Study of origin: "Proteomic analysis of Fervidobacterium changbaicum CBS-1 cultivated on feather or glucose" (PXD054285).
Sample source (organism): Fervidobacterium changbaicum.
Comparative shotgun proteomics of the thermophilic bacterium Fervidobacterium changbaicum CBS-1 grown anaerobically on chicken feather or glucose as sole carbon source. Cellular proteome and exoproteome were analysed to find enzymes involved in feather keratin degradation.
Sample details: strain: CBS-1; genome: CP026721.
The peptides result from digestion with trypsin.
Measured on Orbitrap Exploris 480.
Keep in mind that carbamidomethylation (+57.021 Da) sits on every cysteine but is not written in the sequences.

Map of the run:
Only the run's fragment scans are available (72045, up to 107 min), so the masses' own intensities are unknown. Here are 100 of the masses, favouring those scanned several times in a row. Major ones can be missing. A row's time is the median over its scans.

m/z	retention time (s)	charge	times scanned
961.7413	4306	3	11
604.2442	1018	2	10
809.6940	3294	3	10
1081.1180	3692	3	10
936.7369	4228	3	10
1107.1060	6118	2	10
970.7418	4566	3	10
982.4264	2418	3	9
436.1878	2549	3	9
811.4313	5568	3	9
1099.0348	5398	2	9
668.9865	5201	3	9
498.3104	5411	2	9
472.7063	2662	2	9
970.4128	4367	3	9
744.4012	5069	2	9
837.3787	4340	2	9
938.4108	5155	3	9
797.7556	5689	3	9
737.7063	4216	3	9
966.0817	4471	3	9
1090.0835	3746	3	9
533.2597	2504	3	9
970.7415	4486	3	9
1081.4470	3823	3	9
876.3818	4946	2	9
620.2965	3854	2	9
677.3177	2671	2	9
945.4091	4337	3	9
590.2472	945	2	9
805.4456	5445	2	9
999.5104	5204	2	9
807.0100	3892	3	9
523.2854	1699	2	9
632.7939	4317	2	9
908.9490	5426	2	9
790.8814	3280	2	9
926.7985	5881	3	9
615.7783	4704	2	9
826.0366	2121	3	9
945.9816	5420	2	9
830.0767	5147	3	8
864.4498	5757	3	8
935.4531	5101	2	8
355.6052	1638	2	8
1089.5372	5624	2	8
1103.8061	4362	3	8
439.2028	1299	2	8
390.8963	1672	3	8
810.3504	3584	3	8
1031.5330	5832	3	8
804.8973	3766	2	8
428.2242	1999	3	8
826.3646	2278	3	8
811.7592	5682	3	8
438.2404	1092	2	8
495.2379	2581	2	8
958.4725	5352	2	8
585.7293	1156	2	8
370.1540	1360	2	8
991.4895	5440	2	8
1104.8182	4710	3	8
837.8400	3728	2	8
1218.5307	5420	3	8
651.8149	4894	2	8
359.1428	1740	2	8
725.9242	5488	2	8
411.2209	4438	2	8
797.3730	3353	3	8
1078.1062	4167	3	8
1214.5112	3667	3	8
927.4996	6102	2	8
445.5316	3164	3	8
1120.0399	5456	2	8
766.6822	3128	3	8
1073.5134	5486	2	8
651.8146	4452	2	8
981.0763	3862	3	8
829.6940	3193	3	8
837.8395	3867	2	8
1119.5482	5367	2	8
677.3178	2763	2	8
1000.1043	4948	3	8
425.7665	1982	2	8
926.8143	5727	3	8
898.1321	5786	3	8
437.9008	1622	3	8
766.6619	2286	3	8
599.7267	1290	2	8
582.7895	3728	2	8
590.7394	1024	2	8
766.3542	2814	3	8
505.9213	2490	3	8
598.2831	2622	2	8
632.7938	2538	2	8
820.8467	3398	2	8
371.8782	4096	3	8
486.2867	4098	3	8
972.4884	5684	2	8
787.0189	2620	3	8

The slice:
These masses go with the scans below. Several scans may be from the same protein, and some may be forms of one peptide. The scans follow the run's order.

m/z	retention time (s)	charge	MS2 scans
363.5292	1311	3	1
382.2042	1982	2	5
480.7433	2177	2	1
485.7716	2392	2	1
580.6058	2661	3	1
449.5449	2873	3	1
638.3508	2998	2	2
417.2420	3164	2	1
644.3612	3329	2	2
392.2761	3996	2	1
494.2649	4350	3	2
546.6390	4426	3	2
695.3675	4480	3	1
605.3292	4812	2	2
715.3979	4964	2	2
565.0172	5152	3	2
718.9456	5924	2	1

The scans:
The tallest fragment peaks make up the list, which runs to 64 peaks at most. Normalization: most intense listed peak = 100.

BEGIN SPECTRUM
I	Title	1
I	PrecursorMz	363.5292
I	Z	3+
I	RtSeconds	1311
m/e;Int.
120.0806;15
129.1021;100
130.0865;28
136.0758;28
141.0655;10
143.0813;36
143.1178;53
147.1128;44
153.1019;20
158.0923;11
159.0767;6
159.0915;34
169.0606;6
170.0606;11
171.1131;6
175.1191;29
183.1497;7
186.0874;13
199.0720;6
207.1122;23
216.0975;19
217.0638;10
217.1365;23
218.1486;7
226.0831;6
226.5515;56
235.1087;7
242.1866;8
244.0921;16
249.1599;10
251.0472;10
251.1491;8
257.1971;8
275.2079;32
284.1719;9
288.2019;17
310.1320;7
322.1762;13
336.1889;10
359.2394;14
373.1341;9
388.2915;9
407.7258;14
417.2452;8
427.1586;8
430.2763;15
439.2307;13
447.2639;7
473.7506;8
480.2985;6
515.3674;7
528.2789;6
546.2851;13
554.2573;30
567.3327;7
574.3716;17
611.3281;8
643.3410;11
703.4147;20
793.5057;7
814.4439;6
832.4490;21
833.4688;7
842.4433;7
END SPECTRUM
Explained peaks:
- y1, 147.11
- y2, 275.21
- y3, 388.29
- y4, 574.37
- y5, 703.41
- y6, 832.45
- y7++, 473.75
- b2, 143.08
- y1-H2O, 129.10
- y1-NH3, 130.09
- y2-H2O, 257.20
- y6-H2O, 814.44
- y6-H2O++, 407.73
- int NEE, 373.13
- imm W, 159.09
Suggested sequence: AANEEWIKK
Reliability: 99%
Runners-up: none found
Source protein: Methyl-accepting transducer domain-containing protein (CBS1_04160, A0ABX5QRG9)

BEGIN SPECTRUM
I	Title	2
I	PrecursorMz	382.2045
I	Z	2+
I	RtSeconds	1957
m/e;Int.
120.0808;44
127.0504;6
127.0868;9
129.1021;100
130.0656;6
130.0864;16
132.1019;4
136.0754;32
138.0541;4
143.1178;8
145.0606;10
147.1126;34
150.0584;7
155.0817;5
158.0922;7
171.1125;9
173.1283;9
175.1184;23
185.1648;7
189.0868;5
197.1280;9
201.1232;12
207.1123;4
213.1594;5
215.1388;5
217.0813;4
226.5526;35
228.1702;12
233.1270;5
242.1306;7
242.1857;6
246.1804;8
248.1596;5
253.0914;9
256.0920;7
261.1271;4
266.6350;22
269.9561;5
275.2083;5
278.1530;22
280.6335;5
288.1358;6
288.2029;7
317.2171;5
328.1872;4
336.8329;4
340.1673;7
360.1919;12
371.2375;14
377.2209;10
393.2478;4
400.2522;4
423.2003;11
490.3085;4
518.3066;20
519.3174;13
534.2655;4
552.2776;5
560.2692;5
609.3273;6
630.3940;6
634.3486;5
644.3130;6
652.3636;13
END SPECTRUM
Explained peaks: no ion series assigned
Suggested sequence: none found

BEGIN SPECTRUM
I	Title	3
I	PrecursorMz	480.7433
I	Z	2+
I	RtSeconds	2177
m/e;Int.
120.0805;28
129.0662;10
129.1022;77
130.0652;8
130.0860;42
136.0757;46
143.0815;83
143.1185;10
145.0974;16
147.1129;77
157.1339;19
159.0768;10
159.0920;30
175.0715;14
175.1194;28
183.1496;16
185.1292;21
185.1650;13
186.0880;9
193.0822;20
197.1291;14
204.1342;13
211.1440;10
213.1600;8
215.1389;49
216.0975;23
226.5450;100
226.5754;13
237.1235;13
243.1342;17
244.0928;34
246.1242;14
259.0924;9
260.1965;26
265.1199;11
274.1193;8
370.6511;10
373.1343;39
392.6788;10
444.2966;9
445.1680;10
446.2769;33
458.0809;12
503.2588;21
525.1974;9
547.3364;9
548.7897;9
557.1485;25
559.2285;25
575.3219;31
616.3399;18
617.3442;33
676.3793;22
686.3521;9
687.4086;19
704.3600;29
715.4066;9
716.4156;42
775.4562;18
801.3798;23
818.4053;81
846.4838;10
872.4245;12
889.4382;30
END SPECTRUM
Relative to scan 1, this peptide measures about 128.09 Da lighter. Recurring here: that scan's b2 and y1. Shifted by that mass: that scan's y3 to 260.20 (y2 here), y4 to 446.28 (y3 here), y5 to 575.32 (y4 here), y6 to 704.36 (y5 here).
Explained peaks:
- y1, 147.11
- y2, 260.20
- y3, 446.28
- y4, 575.32
- y5, 704.36
- y6, 818.41
- y7, 889.44
- b2, 143.08
- y1-H2O, 129.10
- y1-NH3, 130.09
- y5-H2O, 686.35
- y6-NH3, 801.38
- y7-NH3, 872.42
- int NEE, 373.13
- imm W, 159.09
Suggested sequence: AANEEWIK
Reliability: 99%
Runners-up: none found
Source protein: Methyl-accepting transducer domain-containing protein (CBS1_04160, A0ABX5QRG9)

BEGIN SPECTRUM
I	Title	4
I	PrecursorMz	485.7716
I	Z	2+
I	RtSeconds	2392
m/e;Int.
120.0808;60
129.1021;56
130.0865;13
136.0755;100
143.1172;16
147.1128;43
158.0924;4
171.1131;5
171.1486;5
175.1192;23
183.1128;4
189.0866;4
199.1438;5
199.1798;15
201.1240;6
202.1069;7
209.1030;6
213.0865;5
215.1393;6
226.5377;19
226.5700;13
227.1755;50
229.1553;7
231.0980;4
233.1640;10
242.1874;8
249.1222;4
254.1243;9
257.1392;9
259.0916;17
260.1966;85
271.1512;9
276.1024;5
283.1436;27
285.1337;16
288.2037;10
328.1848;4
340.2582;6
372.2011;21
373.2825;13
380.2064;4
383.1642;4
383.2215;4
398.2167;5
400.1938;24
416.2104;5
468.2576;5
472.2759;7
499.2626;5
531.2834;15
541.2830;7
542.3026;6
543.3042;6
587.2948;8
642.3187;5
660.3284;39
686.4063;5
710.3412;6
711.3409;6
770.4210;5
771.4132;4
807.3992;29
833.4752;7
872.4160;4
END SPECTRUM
Explained peaks:
- y1, 147.11
- y2, 260.20
- y4, 472.28
- y6, 686.41
- y7, 833.48
- b2, 285.13
- b3, 398.22
- b4, 499.26
- b6, 711.34
- y1-H2O, 129.10
- y1-NH3, 130.09
- y2-H2O, 242.19
- b3-H2O, 380.21
- a2, 257.14
- imm F, 120.08
Suggested sequence: HFITPDLK
Reliability: 99%
Runners-up: none found
Source protein: Methyl-accepting transducer domain-containing protein (CBS1_04160, A0ABX5QRG9)

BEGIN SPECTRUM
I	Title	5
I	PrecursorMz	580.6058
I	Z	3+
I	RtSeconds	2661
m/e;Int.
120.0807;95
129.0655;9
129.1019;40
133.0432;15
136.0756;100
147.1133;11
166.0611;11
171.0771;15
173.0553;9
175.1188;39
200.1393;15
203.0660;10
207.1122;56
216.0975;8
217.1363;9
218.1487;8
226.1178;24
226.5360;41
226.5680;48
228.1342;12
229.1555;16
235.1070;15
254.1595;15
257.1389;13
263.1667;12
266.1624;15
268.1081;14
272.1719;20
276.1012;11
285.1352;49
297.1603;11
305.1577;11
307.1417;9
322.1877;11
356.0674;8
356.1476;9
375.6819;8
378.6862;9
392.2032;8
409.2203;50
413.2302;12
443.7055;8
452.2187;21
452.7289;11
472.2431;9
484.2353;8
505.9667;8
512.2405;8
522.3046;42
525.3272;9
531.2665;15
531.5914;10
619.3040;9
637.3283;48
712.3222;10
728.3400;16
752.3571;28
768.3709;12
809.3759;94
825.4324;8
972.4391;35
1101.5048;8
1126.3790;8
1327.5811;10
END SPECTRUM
Explained peaks:
- y1, 175.12
- y2, 322.19
- y3, 409.22
- y4, 522.30
- y5, 637.33
- y6, 752.36
- y7, 809.38
- y8, 972.44
- y11, 1327.58
- y12++, 728.34
- b2, 285.14
- b3, 413.23
- b6, 768.37
- y2-NH3, 305.16
- b6-H2O++, 375.68
- a2, 257.14
- int GD, 173.06
- int SF-CO, 207.11
- int SF, 235.11
- int HK, 266.16
- int PEE, 356.15
- imm F, 120.08
- imm Y, 136.08
Suggested sequence: FHKPEEYGDDLSFR
Reliability: 99%
Runners-up: none found
Source protein: Methyl-accepting transducer domain-containing protein (CBS1_04160, A0ABX5QRG9)

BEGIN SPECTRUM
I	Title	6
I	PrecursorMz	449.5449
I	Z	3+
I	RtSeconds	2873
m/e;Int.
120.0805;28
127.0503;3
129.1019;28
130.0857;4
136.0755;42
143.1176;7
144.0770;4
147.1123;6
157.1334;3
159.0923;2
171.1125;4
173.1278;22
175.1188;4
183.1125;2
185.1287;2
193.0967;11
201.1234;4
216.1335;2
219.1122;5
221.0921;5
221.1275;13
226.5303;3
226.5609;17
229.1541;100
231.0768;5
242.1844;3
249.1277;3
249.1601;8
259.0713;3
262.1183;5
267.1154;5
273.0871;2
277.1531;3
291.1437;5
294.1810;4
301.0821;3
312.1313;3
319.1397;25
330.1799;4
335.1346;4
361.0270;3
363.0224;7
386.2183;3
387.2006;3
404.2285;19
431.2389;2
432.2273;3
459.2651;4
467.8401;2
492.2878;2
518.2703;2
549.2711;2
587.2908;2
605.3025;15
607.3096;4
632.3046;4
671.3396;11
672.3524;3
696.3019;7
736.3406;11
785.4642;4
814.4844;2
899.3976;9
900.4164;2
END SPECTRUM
Explained peaks:
- y1, 147.11
- y2, 294.18
- y3, 431.24
- y4, 518.27
- y5, 605.30
- y6, 736.34
- y7, 899.40
- b3, 335.13
- y1-H2O, 129.10
- y1-NH3, 130.09
- y2-NH3, 277.15
- y5-H2O, 587.29
- a2, 144.08
- int SSH, 312.13
- imm F, 120.08
- imm Y, 136.08
Suggested sequence: NGYLYMSSHFK
Reliability: 99%
Runners-up: none found
Source protein: Methyl-accepting transducer domain-containing protein (CBS1_04160, A0ABX5QRG9)

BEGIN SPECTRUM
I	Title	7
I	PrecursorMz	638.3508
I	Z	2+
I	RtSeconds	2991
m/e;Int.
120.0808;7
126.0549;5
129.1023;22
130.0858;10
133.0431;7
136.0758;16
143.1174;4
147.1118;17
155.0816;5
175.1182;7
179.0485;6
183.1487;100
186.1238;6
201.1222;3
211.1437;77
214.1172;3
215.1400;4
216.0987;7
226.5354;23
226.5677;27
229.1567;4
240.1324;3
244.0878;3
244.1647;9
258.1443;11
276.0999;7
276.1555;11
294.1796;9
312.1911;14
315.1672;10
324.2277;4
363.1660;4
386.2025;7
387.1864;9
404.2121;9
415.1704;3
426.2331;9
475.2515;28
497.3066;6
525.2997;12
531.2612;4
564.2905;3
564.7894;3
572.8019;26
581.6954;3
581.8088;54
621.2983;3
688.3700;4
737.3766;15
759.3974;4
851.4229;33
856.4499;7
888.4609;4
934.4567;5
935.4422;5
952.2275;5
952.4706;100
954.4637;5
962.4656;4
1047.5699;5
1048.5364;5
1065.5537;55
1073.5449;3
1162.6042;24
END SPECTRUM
Explained peaks:
- y1, 147.11
- y2, 276.16
- y3, 404.21
- y4, 475.25
- y6, 737.38
- y7, 851.42
- y8, 952.47
- y9, 1065.55
- y10, 1162.60
- y10++, 581.81
- b2, 211.14
- b3, 324.23
- y1-H2O, 129.10
- y1-NH3, 130.09
- y2-H2O, 258.14
- y3-H2O, 386.20
- y3-NH3, 387.19
- y8-H2O, 934.46
- y8-NH3, 935.44
- y9-NH3, 1048.54
- y10-H2O++, 572.80
- a2, 183.15
- int NV-CO, 186.12
- int NV, 214.12
- int LT, 215.14
- int TN, 216.10
- int PLT-H2O, 294.18
- int PLT, 312.19
- int TNV, 315.17
- int YAQ, 363.17
- int PLTN, 426.23
- int PLTNV, 525.30
- imm Y, 136.08
Suggested sequence: IPLTNVYAQEK
Reliability: 99%
Runners-up: none found
Source protein: Methyl-accepting transducer domain-containing protein (CBS1_04160, A0ABX5QRG9)

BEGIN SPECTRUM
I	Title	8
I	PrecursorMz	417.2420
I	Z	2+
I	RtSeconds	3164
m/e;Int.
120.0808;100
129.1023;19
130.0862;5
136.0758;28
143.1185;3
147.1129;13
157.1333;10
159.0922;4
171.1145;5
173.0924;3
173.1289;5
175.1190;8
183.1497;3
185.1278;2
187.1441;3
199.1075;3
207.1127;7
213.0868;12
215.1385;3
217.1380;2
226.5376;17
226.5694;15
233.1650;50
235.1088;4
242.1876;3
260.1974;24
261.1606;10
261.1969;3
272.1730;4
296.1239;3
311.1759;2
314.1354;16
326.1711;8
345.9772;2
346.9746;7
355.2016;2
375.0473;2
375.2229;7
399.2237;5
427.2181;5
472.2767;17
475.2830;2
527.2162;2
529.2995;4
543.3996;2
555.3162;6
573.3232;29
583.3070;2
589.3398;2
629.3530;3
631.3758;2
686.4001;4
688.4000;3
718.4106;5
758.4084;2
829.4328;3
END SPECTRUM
Relative to scan 4, this peptide measures about 137.06 Da lighter. Shared peaks include that scan's y1, y2, y4 and y6. Moved by the same mass: scan 4's b3 to 261.16 (b2 here).
Explained peaks:
- y1, 147.11
- y2, 260.20
- y3, 375.22
- y4, 472.28
- y5, 573.32
- y6, 686.40
- b2, 261.16
- y1-H2O, 129.10
- y1-NH3, 130.09
- y2-H2O, 242.19
- y5-H2O, 555.32
- a2, 233.17
- int TP-CO, 171.11
- int IT-CO, 187.14
- int TP, 199.11
- int PD, 213.09
- int IT, 215.14
- int TPD-H2O, 296.12
- int TPD, 314.14
- int PDL, 326.17
- int ITPD, 427.22
- imm F, 120.08
Suggested sequence: FITPDLK
Reliability: 99%
Runners-up: none found
Source protein: Methyl-accepting transducer domain-containing protein (CBS1_04160, A0ABX5QRG9)

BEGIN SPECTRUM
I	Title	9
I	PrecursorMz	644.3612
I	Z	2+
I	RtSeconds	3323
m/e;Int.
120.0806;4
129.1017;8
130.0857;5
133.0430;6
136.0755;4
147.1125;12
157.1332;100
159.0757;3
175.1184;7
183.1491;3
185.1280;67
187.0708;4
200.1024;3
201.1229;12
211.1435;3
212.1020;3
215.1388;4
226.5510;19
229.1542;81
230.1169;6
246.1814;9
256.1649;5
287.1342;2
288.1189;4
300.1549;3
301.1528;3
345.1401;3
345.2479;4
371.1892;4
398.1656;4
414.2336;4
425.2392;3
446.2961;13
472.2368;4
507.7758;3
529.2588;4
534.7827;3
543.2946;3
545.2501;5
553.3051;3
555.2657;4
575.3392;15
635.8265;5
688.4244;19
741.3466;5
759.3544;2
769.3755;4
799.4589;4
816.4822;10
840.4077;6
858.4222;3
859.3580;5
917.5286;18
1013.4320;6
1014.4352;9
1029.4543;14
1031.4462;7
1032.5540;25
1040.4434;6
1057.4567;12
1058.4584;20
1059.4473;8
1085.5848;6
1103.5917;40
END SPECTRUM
Explained peaks:
- y1, 147.11
- y2, 246.18
- y3, 345.25
- y4, 446.30
- y5, 575.34
- y6, 688.42
- y7, 816.48
- y8, 917.53
- y9, 1032.55
- y10, 1103.59
- b2, 185.13
- b3, 256.16
- b4, 371.19
- b5, 472.24
- y1-H2O, 129.10
- y1-NH3, 130.09
- y2-NH3, 229.15
- y7-NH3, 799.46
- y9-H2O++, 507.78
- y10-H2O, 1085.58
- y10-H2O++, 543.29
- a2, 157.13
- int AD-CO, 159.08
- int AD, 187.07
- int TV, 201.12
- int ADT, 288.12
- int LAD, 300.15
- int DTQ, 345.14
Suggested sequence: ALADTQIETVVK
Reliability: 99%
Runners-up: none found
Source protein: Methyl-accepting transducer domain-containing protein (CBS1_04160, A0ABX5QRG9)

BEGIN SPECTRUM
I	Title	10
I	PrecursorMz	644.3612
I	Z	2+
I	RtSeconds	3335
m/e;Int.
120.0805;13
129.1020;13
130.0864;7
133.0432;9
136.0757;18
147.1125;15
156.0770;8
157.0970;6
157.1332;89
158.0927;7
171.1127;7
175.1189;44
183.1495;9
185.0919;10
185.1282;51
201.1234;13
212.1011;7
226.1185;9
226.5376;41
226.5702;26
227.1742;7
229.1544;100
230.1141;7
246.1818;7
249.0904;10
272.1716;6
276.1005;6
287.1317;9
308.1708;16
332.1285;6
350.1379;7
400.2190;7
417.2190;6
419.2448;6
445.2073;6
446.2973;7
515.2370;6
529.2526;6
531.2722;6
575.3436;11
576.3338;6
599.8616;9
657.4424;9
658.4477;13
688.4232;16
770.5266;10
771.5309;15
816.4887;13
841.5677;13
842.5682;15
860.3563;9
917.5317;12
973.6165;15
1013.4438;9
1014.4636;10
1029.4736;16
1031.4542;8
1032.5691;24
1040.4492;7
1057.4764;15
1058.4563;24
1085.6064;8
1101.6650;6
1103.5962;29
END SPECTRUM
The same precursor as scan 9 and at about the same time. The peaks in common include scan 9's y2, y4, y5, y6, y7, y8, y9 and y10.
Explained peaks:
- y1, 147.11
- y2, 246.18
- y4, 446.30
- y5, 575.34
- y6, 688.42
- y7, 816.49
- y8, 917.53
- y9, 1032.57
- y10, 1103.60
- b2, 185.13
- y1-H2O, 129.10
- y1-NH3, 130.09
- y2-NH3, 229.15
- a2, 157.13
Suggested sequence: ALADTQIETVVK
Reliability: 99%
Runners-up: none found
Source protein: Methyl-accepting transducer domain-containing protein (CBS1_04160, A0ABX5QRG9)

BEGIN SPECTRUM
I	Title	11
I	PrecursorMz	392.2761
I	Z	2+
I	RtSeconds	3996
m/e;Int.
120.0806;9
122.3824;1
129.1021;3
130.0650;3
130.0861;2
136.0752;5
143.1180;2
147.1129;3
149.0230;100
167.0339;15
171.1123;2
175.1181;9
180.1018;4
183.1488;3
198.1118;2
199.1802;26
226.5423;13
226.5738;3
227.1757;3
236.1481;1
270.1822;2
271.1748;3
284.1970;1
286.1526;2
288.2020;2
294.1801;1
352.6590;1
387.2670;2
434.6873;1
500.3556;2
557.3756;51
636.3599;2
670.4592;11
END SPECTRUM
Explained peaks:
- y1, 175.12
- y2, 288.20
- y3, 387.27
- y4, 500.36
- y5, 557.38
- y6, 670.46
- b2, 227.18
- b3, 284.20
- y2-NH3, 271.17
- a2, 199.18
- int GLV, 270.18
Suggested sequence: IIGLVLR
Reliability: 99%
Runners-up: none found
Source protein: Methyl-accepting transducer domain-containing protein (CBS1_04160, A0ABX5QRG9)

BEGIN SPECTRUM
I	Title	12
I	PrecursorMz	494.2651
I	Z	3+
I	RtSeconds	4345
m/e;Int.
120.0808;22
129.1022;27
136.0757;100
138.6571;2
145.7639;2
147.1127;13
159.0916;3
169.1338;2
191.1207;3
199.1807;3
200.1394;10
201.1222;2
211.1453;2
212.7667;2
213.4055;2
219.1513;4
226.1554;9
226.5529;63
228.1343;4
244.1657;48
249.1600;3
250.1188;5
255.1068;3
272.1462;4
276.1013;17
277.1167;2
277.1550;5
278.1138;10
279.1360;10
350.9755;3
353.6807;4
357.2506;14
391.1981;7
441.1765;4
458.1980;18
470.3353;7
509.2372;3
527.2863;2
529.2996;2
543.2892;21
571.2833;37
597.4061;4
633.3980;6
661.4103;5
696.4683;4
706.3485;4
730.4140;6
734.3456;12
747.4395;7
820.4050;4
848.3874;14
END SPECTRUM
Explained peaks:
- y1, 147.11
- y2, 244.17
- y3, 357.25
- y4, 470.34
- y5, 633.40
- y6, 747.44
- b4, 458.20
- b5, 571.28
- b6, 734.35
- b7, 848.39
- y1-H2O, 129.10
- y2-H2O, 226.16
- y6-NH3, 730.41
- b2-NH3, 255.11
- b4-NH3, 441.18
- a5, 543.29
- a6, 706.35
- int LP, 211.15
- int LY-CO, 249.16
- int YN-CO, 250.12
- int LY, 277.16
- int YN, 278.11
- int LYN, 391.20
- imm Y, 136.08
Suggested sequence: DREGLYNYLLPK
Reliability: 99%
Runners-up: none found
Source protein: Methyl-accepting transducer domain-containing protein (CBS1_04160, A0ABX5QRG9)

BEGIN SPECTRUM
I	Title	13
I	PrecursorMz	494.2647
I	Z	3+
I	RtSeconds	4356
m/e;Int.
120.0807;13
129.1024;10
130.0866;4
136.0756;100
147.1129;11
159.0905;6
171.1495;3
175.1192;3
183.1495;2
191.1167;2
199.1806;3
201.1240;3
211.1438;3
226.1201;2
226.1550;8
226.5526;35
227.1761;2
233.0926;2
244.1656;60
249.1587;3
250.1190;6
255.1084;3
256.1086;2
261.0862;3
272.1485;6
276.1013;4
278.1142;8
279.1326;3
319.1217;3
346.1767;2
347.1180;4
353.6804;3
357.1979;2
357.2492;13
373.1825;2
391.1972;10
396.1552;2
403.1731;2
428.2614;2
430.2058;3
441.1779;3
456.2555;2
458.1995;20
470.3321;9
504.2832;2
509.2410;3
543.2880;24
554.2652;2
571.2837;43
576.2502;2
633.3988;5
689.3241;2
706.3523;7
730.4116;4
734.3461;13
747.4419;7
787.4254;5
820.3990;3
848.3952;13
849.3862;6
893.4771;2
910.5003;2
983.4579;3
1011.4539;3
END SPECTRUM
Same precursor as scan 12 and at about the same time. The peaks in common include scan 12's b6, b7, y1, y2, y3, y4, y5 and y6.
Explained peaks:
- y1, 147.11
- y2, 244.17
- y3, 357.25
- y4, 470.33
- y5, 633.40
- y6, 747.44
- y7, 910.50
- b4, 458.20
- b5, 571.28
- b6, 734.35
- b7, 848.40
- b8, 1011.45
- y1-H2O, 129.10
- y1-NH3, 130.09
- y2-H2O, 226.16
- y6-NH3, 730.41
- y7-NH3, 893.48
- b2-NH3, 255.11
- b4-NH3, 441.18
- a3, 373.18
- a4, 430.21
- a5, 543.29
- a6, 706.35
- a7, 820.40
- a8, 983.46
- int LP-CO, 183.15
- int LL-CO, 199.18
- int LP, 211.14
- int LL, 227.18
- int YN-CO, 250.12
- int YN, 278.11
- int LYN, 391.20
- int REGL, 456.26
- int NYLL, 504.28
- int LYNY, 554.27
- imm Y, 136.08
Suggested sequence: DREGLYNYLLPK
Reliability: 99%
Runners-up: none found
Source protein: Methyl-accepting transducer domain-containing protein (CBS1_04160, A0ABX5QRG9)

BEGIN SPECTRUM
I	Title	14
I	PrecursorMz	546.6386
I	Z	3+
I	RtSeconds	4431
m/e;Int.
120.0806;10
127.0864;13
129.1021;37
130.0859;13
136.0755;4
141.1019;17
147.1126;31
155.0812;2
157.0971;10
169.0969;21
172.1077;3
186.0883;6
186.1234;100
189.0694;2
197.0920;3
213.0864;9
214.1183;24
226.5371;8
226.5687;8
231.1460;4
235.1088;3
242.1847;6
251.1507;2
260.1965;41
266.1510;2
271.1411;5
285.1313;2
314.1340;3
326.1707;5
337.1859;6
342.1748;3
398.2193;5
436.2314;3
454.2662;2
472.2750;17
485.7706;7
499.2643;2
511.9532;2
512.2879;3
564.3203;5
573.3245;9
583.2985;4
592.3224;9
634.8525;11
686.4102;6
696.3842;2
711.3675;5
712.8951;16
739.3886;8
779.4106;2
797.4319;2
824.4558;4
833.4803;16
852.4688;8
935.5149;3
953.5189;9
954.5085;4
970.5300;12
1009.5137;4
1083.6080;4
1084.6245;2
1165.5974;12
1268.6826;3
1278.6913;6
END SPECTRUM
Compared with scan 4, this peptide measures about 667.37 Da heavier. The peaks in common include scan 4's y1, y2, y4, y6 and y7.
Explained peaks:
- y1, 147.11
- y2, 260.20
- y4, 472.28
- y5, 573.32
- y6, 686.41
- y7, 833.48
- y8, 970.53
- y8++, 485.77
- y9, 1083.61
- y11, 1268.68
- y11++, 634.85
- y13++, 712.90
- b2, 214.12
- b3, 271.14
- y1-H2O, 129.10
- y1-NH3, 130.09
- y2-H2O, 242.18
- y4-H2O, 454.27
- y8-NH3, 953.52
- b2-NH3, 197.09
- a2, 186.12
- int VG, 157.10
- int GQ, 186.09
- int PD, 213.09
- int LH, 251.15
- int TPD, 314.13
- int PDL, 326.17
- int GVGQ, 342.17
- int LHF, 398.22
- int GQLH, 436.23
- int HFIT, 499.26
- imm F, 120.08
Suggested sequence: NVGVGQLHFITPDLK
Reliability: 99%
Runners-up: none found
Source protein: Methyl-accepting transducer domain-containing protein (CBS1_04160, A0ABX5QRG9)

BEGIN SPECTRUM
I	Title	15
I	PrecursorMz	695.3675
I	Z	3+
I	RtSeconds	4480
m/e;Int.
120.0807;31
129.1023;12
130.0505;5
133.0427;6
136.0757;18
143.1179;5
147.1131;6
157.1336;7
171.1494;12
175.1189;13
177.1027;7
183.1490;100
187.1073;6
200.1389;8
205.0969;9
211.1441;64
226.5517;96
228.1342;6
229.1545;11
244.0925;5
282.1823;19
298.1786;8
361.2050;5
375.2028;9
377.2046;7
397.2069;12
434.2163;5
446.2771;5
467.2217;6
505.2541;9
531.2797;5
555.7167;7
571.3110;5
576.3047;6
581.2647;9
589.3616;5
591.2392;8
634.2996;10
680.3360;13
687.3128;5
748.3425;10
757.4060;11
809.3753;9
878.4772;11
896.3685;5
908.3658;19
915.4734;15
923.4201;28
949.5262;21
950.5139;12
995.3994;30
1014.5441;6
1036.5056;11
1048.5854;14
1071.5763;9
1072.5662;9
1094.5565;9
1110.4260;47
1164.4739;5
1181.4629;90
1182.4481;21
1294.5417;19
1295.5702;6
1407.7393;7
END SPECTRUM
Explained peaks:
- y1, 147.11
- y3, 377.20
- y5, 589.36
- y8, 878.48
- y9, 949.53
- y10, 1048.59
- b4, 467.22
- b5, 581.26
- b6, 680.34
- b7, 809.38
- b8, 923.42
- b9, 1036.51
- y1-H2O, 129.10
Suggested sequence: HSLENVENIVASTTLVTEK
Reliability: 90%
Runners-up: none found
Source protein: Methyl-accepting transducer domain-containing protein (CBS1_04160, A0ABX5QRG9)

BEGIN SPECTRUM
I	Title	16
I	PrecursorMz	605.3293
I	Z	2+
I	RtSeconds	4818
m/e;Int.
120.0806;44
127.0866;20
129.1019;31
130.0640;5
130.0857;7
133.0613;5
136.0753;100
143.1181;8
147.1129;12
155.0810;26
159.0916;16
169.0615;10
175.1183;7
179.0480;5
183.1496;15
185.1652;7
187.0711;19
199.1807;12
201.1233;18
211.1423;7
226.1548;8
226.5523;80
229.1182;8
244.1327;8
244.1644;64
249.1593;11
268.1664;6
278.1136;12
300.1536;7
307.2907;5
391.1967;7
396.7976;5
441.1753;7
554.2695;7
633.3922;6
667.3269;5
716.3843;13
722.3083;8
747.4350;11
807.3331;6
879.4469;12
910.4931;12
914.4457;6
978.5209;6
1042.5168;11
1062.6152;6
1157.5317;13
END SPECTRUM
Relative to scan 13, the neutral mass is about 271.13 Da lighter. The peaks in common include scan 13's y1, y2, y5, y6 and y7. Shifted by that mass: that scan's b4 to 187.07 (b2 here), b5 to 300.15 (b3 here).
Explained peaks:
- y1, 147.11
- y2, 244.16
- y5, 633.39
- y6, 747.44
- y7, 910.49
- b2, 187.07
- b3, 300.15
- y1-H2O, 129.10
- y1-NH3, 130.09
- y2-H2O, 226.15
- b2-H2O, 169.06
- b6-H2O, 722.31
- int LYN, 391.20
- int YNY, 441.18
- imm Y, 136.08
Suggested sequence: EGLYNYLLPK
Reliability: 95%
Runners-up: none found
Source protein: Methyl-accepting transducer domain-containing protein (CBS1_04160, A0ABX5QRG9)

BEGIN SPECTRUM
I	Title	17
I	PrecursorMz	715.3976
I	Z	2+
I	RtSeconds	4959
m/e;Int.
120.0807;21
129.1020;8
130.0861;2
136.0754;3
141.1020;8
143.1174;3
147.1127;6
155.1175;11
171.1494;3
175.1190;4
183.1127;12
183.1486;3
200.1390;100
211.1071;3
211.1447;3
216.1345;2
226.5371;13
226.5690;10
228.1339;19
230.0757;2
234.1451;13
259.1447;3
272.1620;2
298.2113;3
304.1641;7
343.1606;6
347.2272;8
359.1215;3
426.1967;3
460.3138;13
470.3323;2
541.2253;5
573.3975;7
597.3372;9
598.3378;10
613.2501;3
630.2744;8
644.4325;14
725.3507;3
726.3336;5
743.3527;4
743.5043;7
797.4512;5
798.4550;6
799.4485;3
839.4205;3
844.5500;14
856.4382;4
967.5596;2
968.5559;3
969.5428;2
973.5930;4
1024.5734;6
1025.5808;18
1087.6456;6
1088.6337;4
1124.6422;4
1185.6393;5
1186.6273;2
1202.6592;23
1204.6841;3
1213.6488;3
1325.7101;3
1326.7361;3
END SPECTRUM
Explained peaks:
- y1, 147.11
- y2, 234.15
- y3, 347.23
- y4, 460.31
- y5, 573.40
- y6, 644.43
- y7, 743.50
- y8, 844.55
- y9, 973.59
- y10, 1087.65
- y11, 1202.66
- b2, 228.13
- b3, 343.16
- y1-H2O, 129.10
- y1-NH3, 130.09
- y2-H2O, 216.13
- y11-NH3, 1185.64
- b2-NH3, 211.11
- a2, 200.14
- int DN, 230.08
- int TVA, 272.16
- int AIL, 298.21
- int DNE, 359.12
Suggested sequence: NIDNETVAILLSK
Reliability: 99%
Runners-up: none found
Source protein: Methyl-accepting transducer domain-containing protein (CBS1_04160, A0ABX5QRG9)
Probably co-isolated: VGFVGGLSIPPVER (2+), giving y1 175.12, b3 304.16, y5 597.34, y7 797.45, y9 967.56, y10 1024.57

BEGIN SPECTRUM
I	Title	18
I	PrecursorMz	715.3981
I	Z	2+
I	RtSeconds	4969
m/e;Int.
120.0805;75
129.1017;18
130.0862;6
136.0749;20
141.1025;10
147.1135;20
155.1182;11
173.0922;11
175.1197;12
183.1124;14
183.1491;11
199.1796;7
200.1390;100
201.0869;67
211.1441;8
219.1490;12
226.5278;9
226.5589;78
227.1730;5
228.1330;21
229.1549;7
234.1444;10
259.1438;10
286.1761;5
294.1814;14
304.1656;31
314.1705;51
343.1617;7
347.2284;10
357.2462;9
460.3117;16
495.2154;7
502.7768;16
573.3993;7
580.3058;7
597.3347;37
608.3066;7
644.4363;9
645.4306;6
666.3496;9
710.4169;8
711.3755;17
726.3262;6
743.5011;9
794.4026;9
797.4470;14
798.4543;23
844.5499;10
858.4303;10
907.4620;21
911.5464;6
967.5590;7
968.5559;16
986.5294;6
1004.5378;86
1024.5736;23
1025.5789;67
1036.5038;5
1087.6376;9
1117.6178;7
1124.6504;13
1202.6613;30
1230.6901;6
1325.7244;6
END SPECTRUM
The same precursor as scan 17 and at about the same time. The peaks in common include that scan's y3, y4, y5, y6, y7, y8, y10 and y11.
Explained peaks:
- y1, 147.11
- y2, 234.14
- y3, 347.23
- y4, 460.31
- y5, 573.40
- y6, 644.44
- y7, 743.50
- y8, 844.55
- y10, 1087.64
- y11, 1202.66
- b2, 228.13
- b3, 343.16
- y1-H2O, 129.10
- y1-NH3, 130.09
- a2, 200.14
Suggested sequence: NIDNETVAILLSK
Reliability: 99%
Runners-up: none found
Source protein: Methyl-accepting transducer domain-containing protein (CBS1_04160, A0ABX5QRG9)
Probably co-isolated: VGFVGGLSIPPVER (2+), giving y1 175.12, b3 304.17, y5 597.33, y6 710.42, y7 797.45, y9 967.56, y10 1024.57

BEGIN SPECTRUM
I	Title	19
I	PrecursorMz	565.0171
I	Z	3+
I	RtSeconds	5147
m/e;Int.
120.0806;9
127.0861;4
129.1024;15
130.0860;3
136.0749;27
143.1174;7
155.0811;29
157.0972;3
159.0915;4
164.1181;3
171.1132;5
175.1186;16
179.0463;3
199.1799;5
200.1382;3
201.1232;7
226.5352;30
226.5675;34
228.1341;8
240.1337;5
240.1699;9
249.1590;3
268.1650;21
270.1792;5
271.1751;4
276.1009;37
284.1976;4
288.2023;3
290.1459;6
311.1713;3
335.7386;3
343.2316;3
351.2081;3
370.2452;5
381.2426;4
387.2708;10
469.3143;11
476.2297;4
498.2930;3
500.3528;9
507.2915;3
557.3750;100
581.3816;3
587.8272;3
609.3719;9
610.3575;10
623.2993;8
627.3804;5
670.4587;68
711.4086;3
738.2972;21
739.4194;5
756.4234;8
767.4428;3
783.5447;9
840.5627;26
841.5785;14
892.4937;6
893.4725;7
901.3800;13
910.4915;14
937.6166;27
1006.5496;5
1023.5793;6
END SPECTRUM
Against scan 11, this peptide measures about 909.49 Da heavier. The peaks in common include scan 11's y1, y2, y3, y4, y5 and y6.
Explained peaks:
- y1, 175.12
- y2, 288.20
- y3, 387.27
- y4, 500.35
- y5, 557.38
- y6, 670.46
- y7, 783.54
- y8, 840.56
- y9, 937.62
- y9++, 469.31
- b3, 370.25
- b6, 627.38
- b7, 756.42
- b9, 910.49
- b10, 1023.58
- y2-NH3, 271.18
- b2-NH3, 240.13
- b2-H2O++, 120.08
- b6-H2O, 609.37
- b6-NH3, 610.36
- b9-H2O, 892.49
- b9-NH3, 893.47
- b10-NH3, 1006.55
- int PG-CO, 127.09
- int GV-CO, 129.10
- int GI-CO, 143.12
- int PG, 155.08
- int GV, 157.10
- int GI, 171.11
- int PGI, 268.17
- int GLV, 270.18
- int GII, 284.20
- int KLT, 343.23
Suggested sequence: QKLTGVEPGIIGLVLR
Reliability: 99%
Runners-up: none found
Source protein: Methyl-accepting transducer domain-containing protein (CBS1_04160, A0ABX5QRG9)

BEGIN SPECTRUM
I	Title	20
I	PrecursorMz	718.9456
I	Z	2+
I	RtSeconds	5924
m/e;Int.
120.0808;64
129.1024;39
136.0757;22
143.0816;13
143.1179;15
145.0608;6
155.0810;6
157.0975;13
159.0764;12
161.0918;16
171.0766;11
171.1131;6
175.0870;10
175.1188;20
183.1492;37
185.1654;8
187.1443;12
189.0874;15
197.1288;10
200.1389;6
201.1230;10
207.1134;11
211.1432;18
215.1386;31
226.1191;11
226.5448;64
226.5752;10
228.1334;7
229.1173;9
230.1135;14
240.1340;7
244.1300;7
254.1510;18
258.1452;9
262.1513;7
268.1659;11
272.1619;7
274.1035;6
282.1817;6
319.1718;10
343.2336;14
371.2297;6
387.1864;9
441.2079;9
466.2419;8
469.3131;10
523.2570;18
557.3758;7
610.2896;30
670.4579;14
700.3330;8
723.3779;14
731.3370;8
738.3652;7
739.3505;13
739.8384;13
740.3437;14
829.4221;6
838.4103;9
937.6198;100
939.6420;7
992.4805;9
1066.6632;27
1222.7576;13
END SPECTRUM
Against scan 19, this peptide measures about 256.15 Da lighter. Recurring here: scan 19's y1, y5, y6, y9 and y9++. Shifted by that mass: that scan's b6 to 371.23 (b4 here).
Explained peaks:
- y1, 175.12
- y5, 557.38
- y6, 670.46
- y9, 937.62
- y9++, 469.31
- y10, 1066.66
- y12, 1222.76
- b2, 215.14
- b3, 272.16
- b4, 371.23
- b2-H2O, 197.13
- b3-H2O, 254.15
- a2, 187.14
- a4, 343.23
- int TGV-H2O, 240.13
- int TGV, 258.15
- int PGI, 268.17
- int TGVE, 387.19
Suggested sequence: LTGVEPGIIGLVLR
Reliability: 99%
Runners-up: none found
Source protein: Methyl-accepting transducer domain-containing protein (CBS1_04160, A0ABX5QRG9)

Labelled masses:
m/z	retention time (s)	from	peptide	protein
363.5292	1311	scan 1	AANEEWIKK	Methyl-accepting transducer domain-containing protein (A0ABX5QRG9)
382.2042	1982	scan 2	no label	-
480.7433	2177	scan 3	AANEEWIK	Methyl-accepting transducer domain-containing protein (A0ABX5QRG9)
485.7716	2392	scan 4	HFITPDLK	Methyl-accepting transducer domain-containing protein (A0ABX5QRG9)
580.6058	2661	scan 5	FHKPEEYGDDLSFR	Methyl-accepting transducer domain-containing protein (A0ABX5QRG9)
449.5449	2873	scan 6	NGYLYMSSHFK	Methyl-accepting transducer domain-containing protein (A0ABX5QRG9)
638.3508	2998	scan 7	IPLTNVYAQEK	Methyl-accepting transducer domain-containing protein (A0ABX5QRG9)
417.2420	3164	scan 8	FITPDLK	Methyl-accepting transducer domain-containing protein (A0ABX5QRG9)
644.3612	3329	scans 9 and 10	ALADTQIETVVK	Methyl-accepting transducer domain-containing protein (A0ABX5QRG9)
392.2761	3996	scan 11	IIGLVLR	Methyl-accepting transducer domain-containing protein (A0ABX5QRG9)
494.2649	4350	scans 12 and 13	DREGLYNYLLPK	Methyl-accepting transducer domain-containing protein (A0ABX5QRG9)
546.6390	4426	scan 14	NVGVGQLHFITPDLK	Methyl-accepting transducer domain-containing protein (A0ABX5QRG9)
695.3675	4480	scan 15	HSLENVENIVASTTLVTEK	Methyl-accepting transducer domain-containing protein (A0ABX5QRG9)
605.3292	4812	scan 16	EGLYNYLLPK	Methyl-accepting transducer domain-containing protein (A0ABX5QRG9)
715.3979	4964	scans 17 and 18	NIDNETVAILLSK	Methyl-accepting transducer domain-containing protein (A0ABX5QRG9)
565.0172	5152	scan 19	QKLTGVEPGIIGLVLR	Methyl-accepting transducer domain-containing protein (A0ABX5QRG9)
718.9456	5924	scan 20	LTGVEPGIIGLVLR	Methyl-accepting transducer domain-containing protein (A0ABX5QRG9)

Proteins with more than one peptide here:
- Scans 1, 3, 4, 5, 6, 7, 8, 9, 10, 11, 12, 13, 14, 15, 16, 17, 18, 19 and 20: 16 peptides of Methyl-accepting transducer domain-containing protein (CBS1_04160, A0ABX5QRG9). These scans cover residues 36-44, 47-58, 84-95, 101-115, 120-133, 144-159, 242-276 and 456-474 of its 557 residues.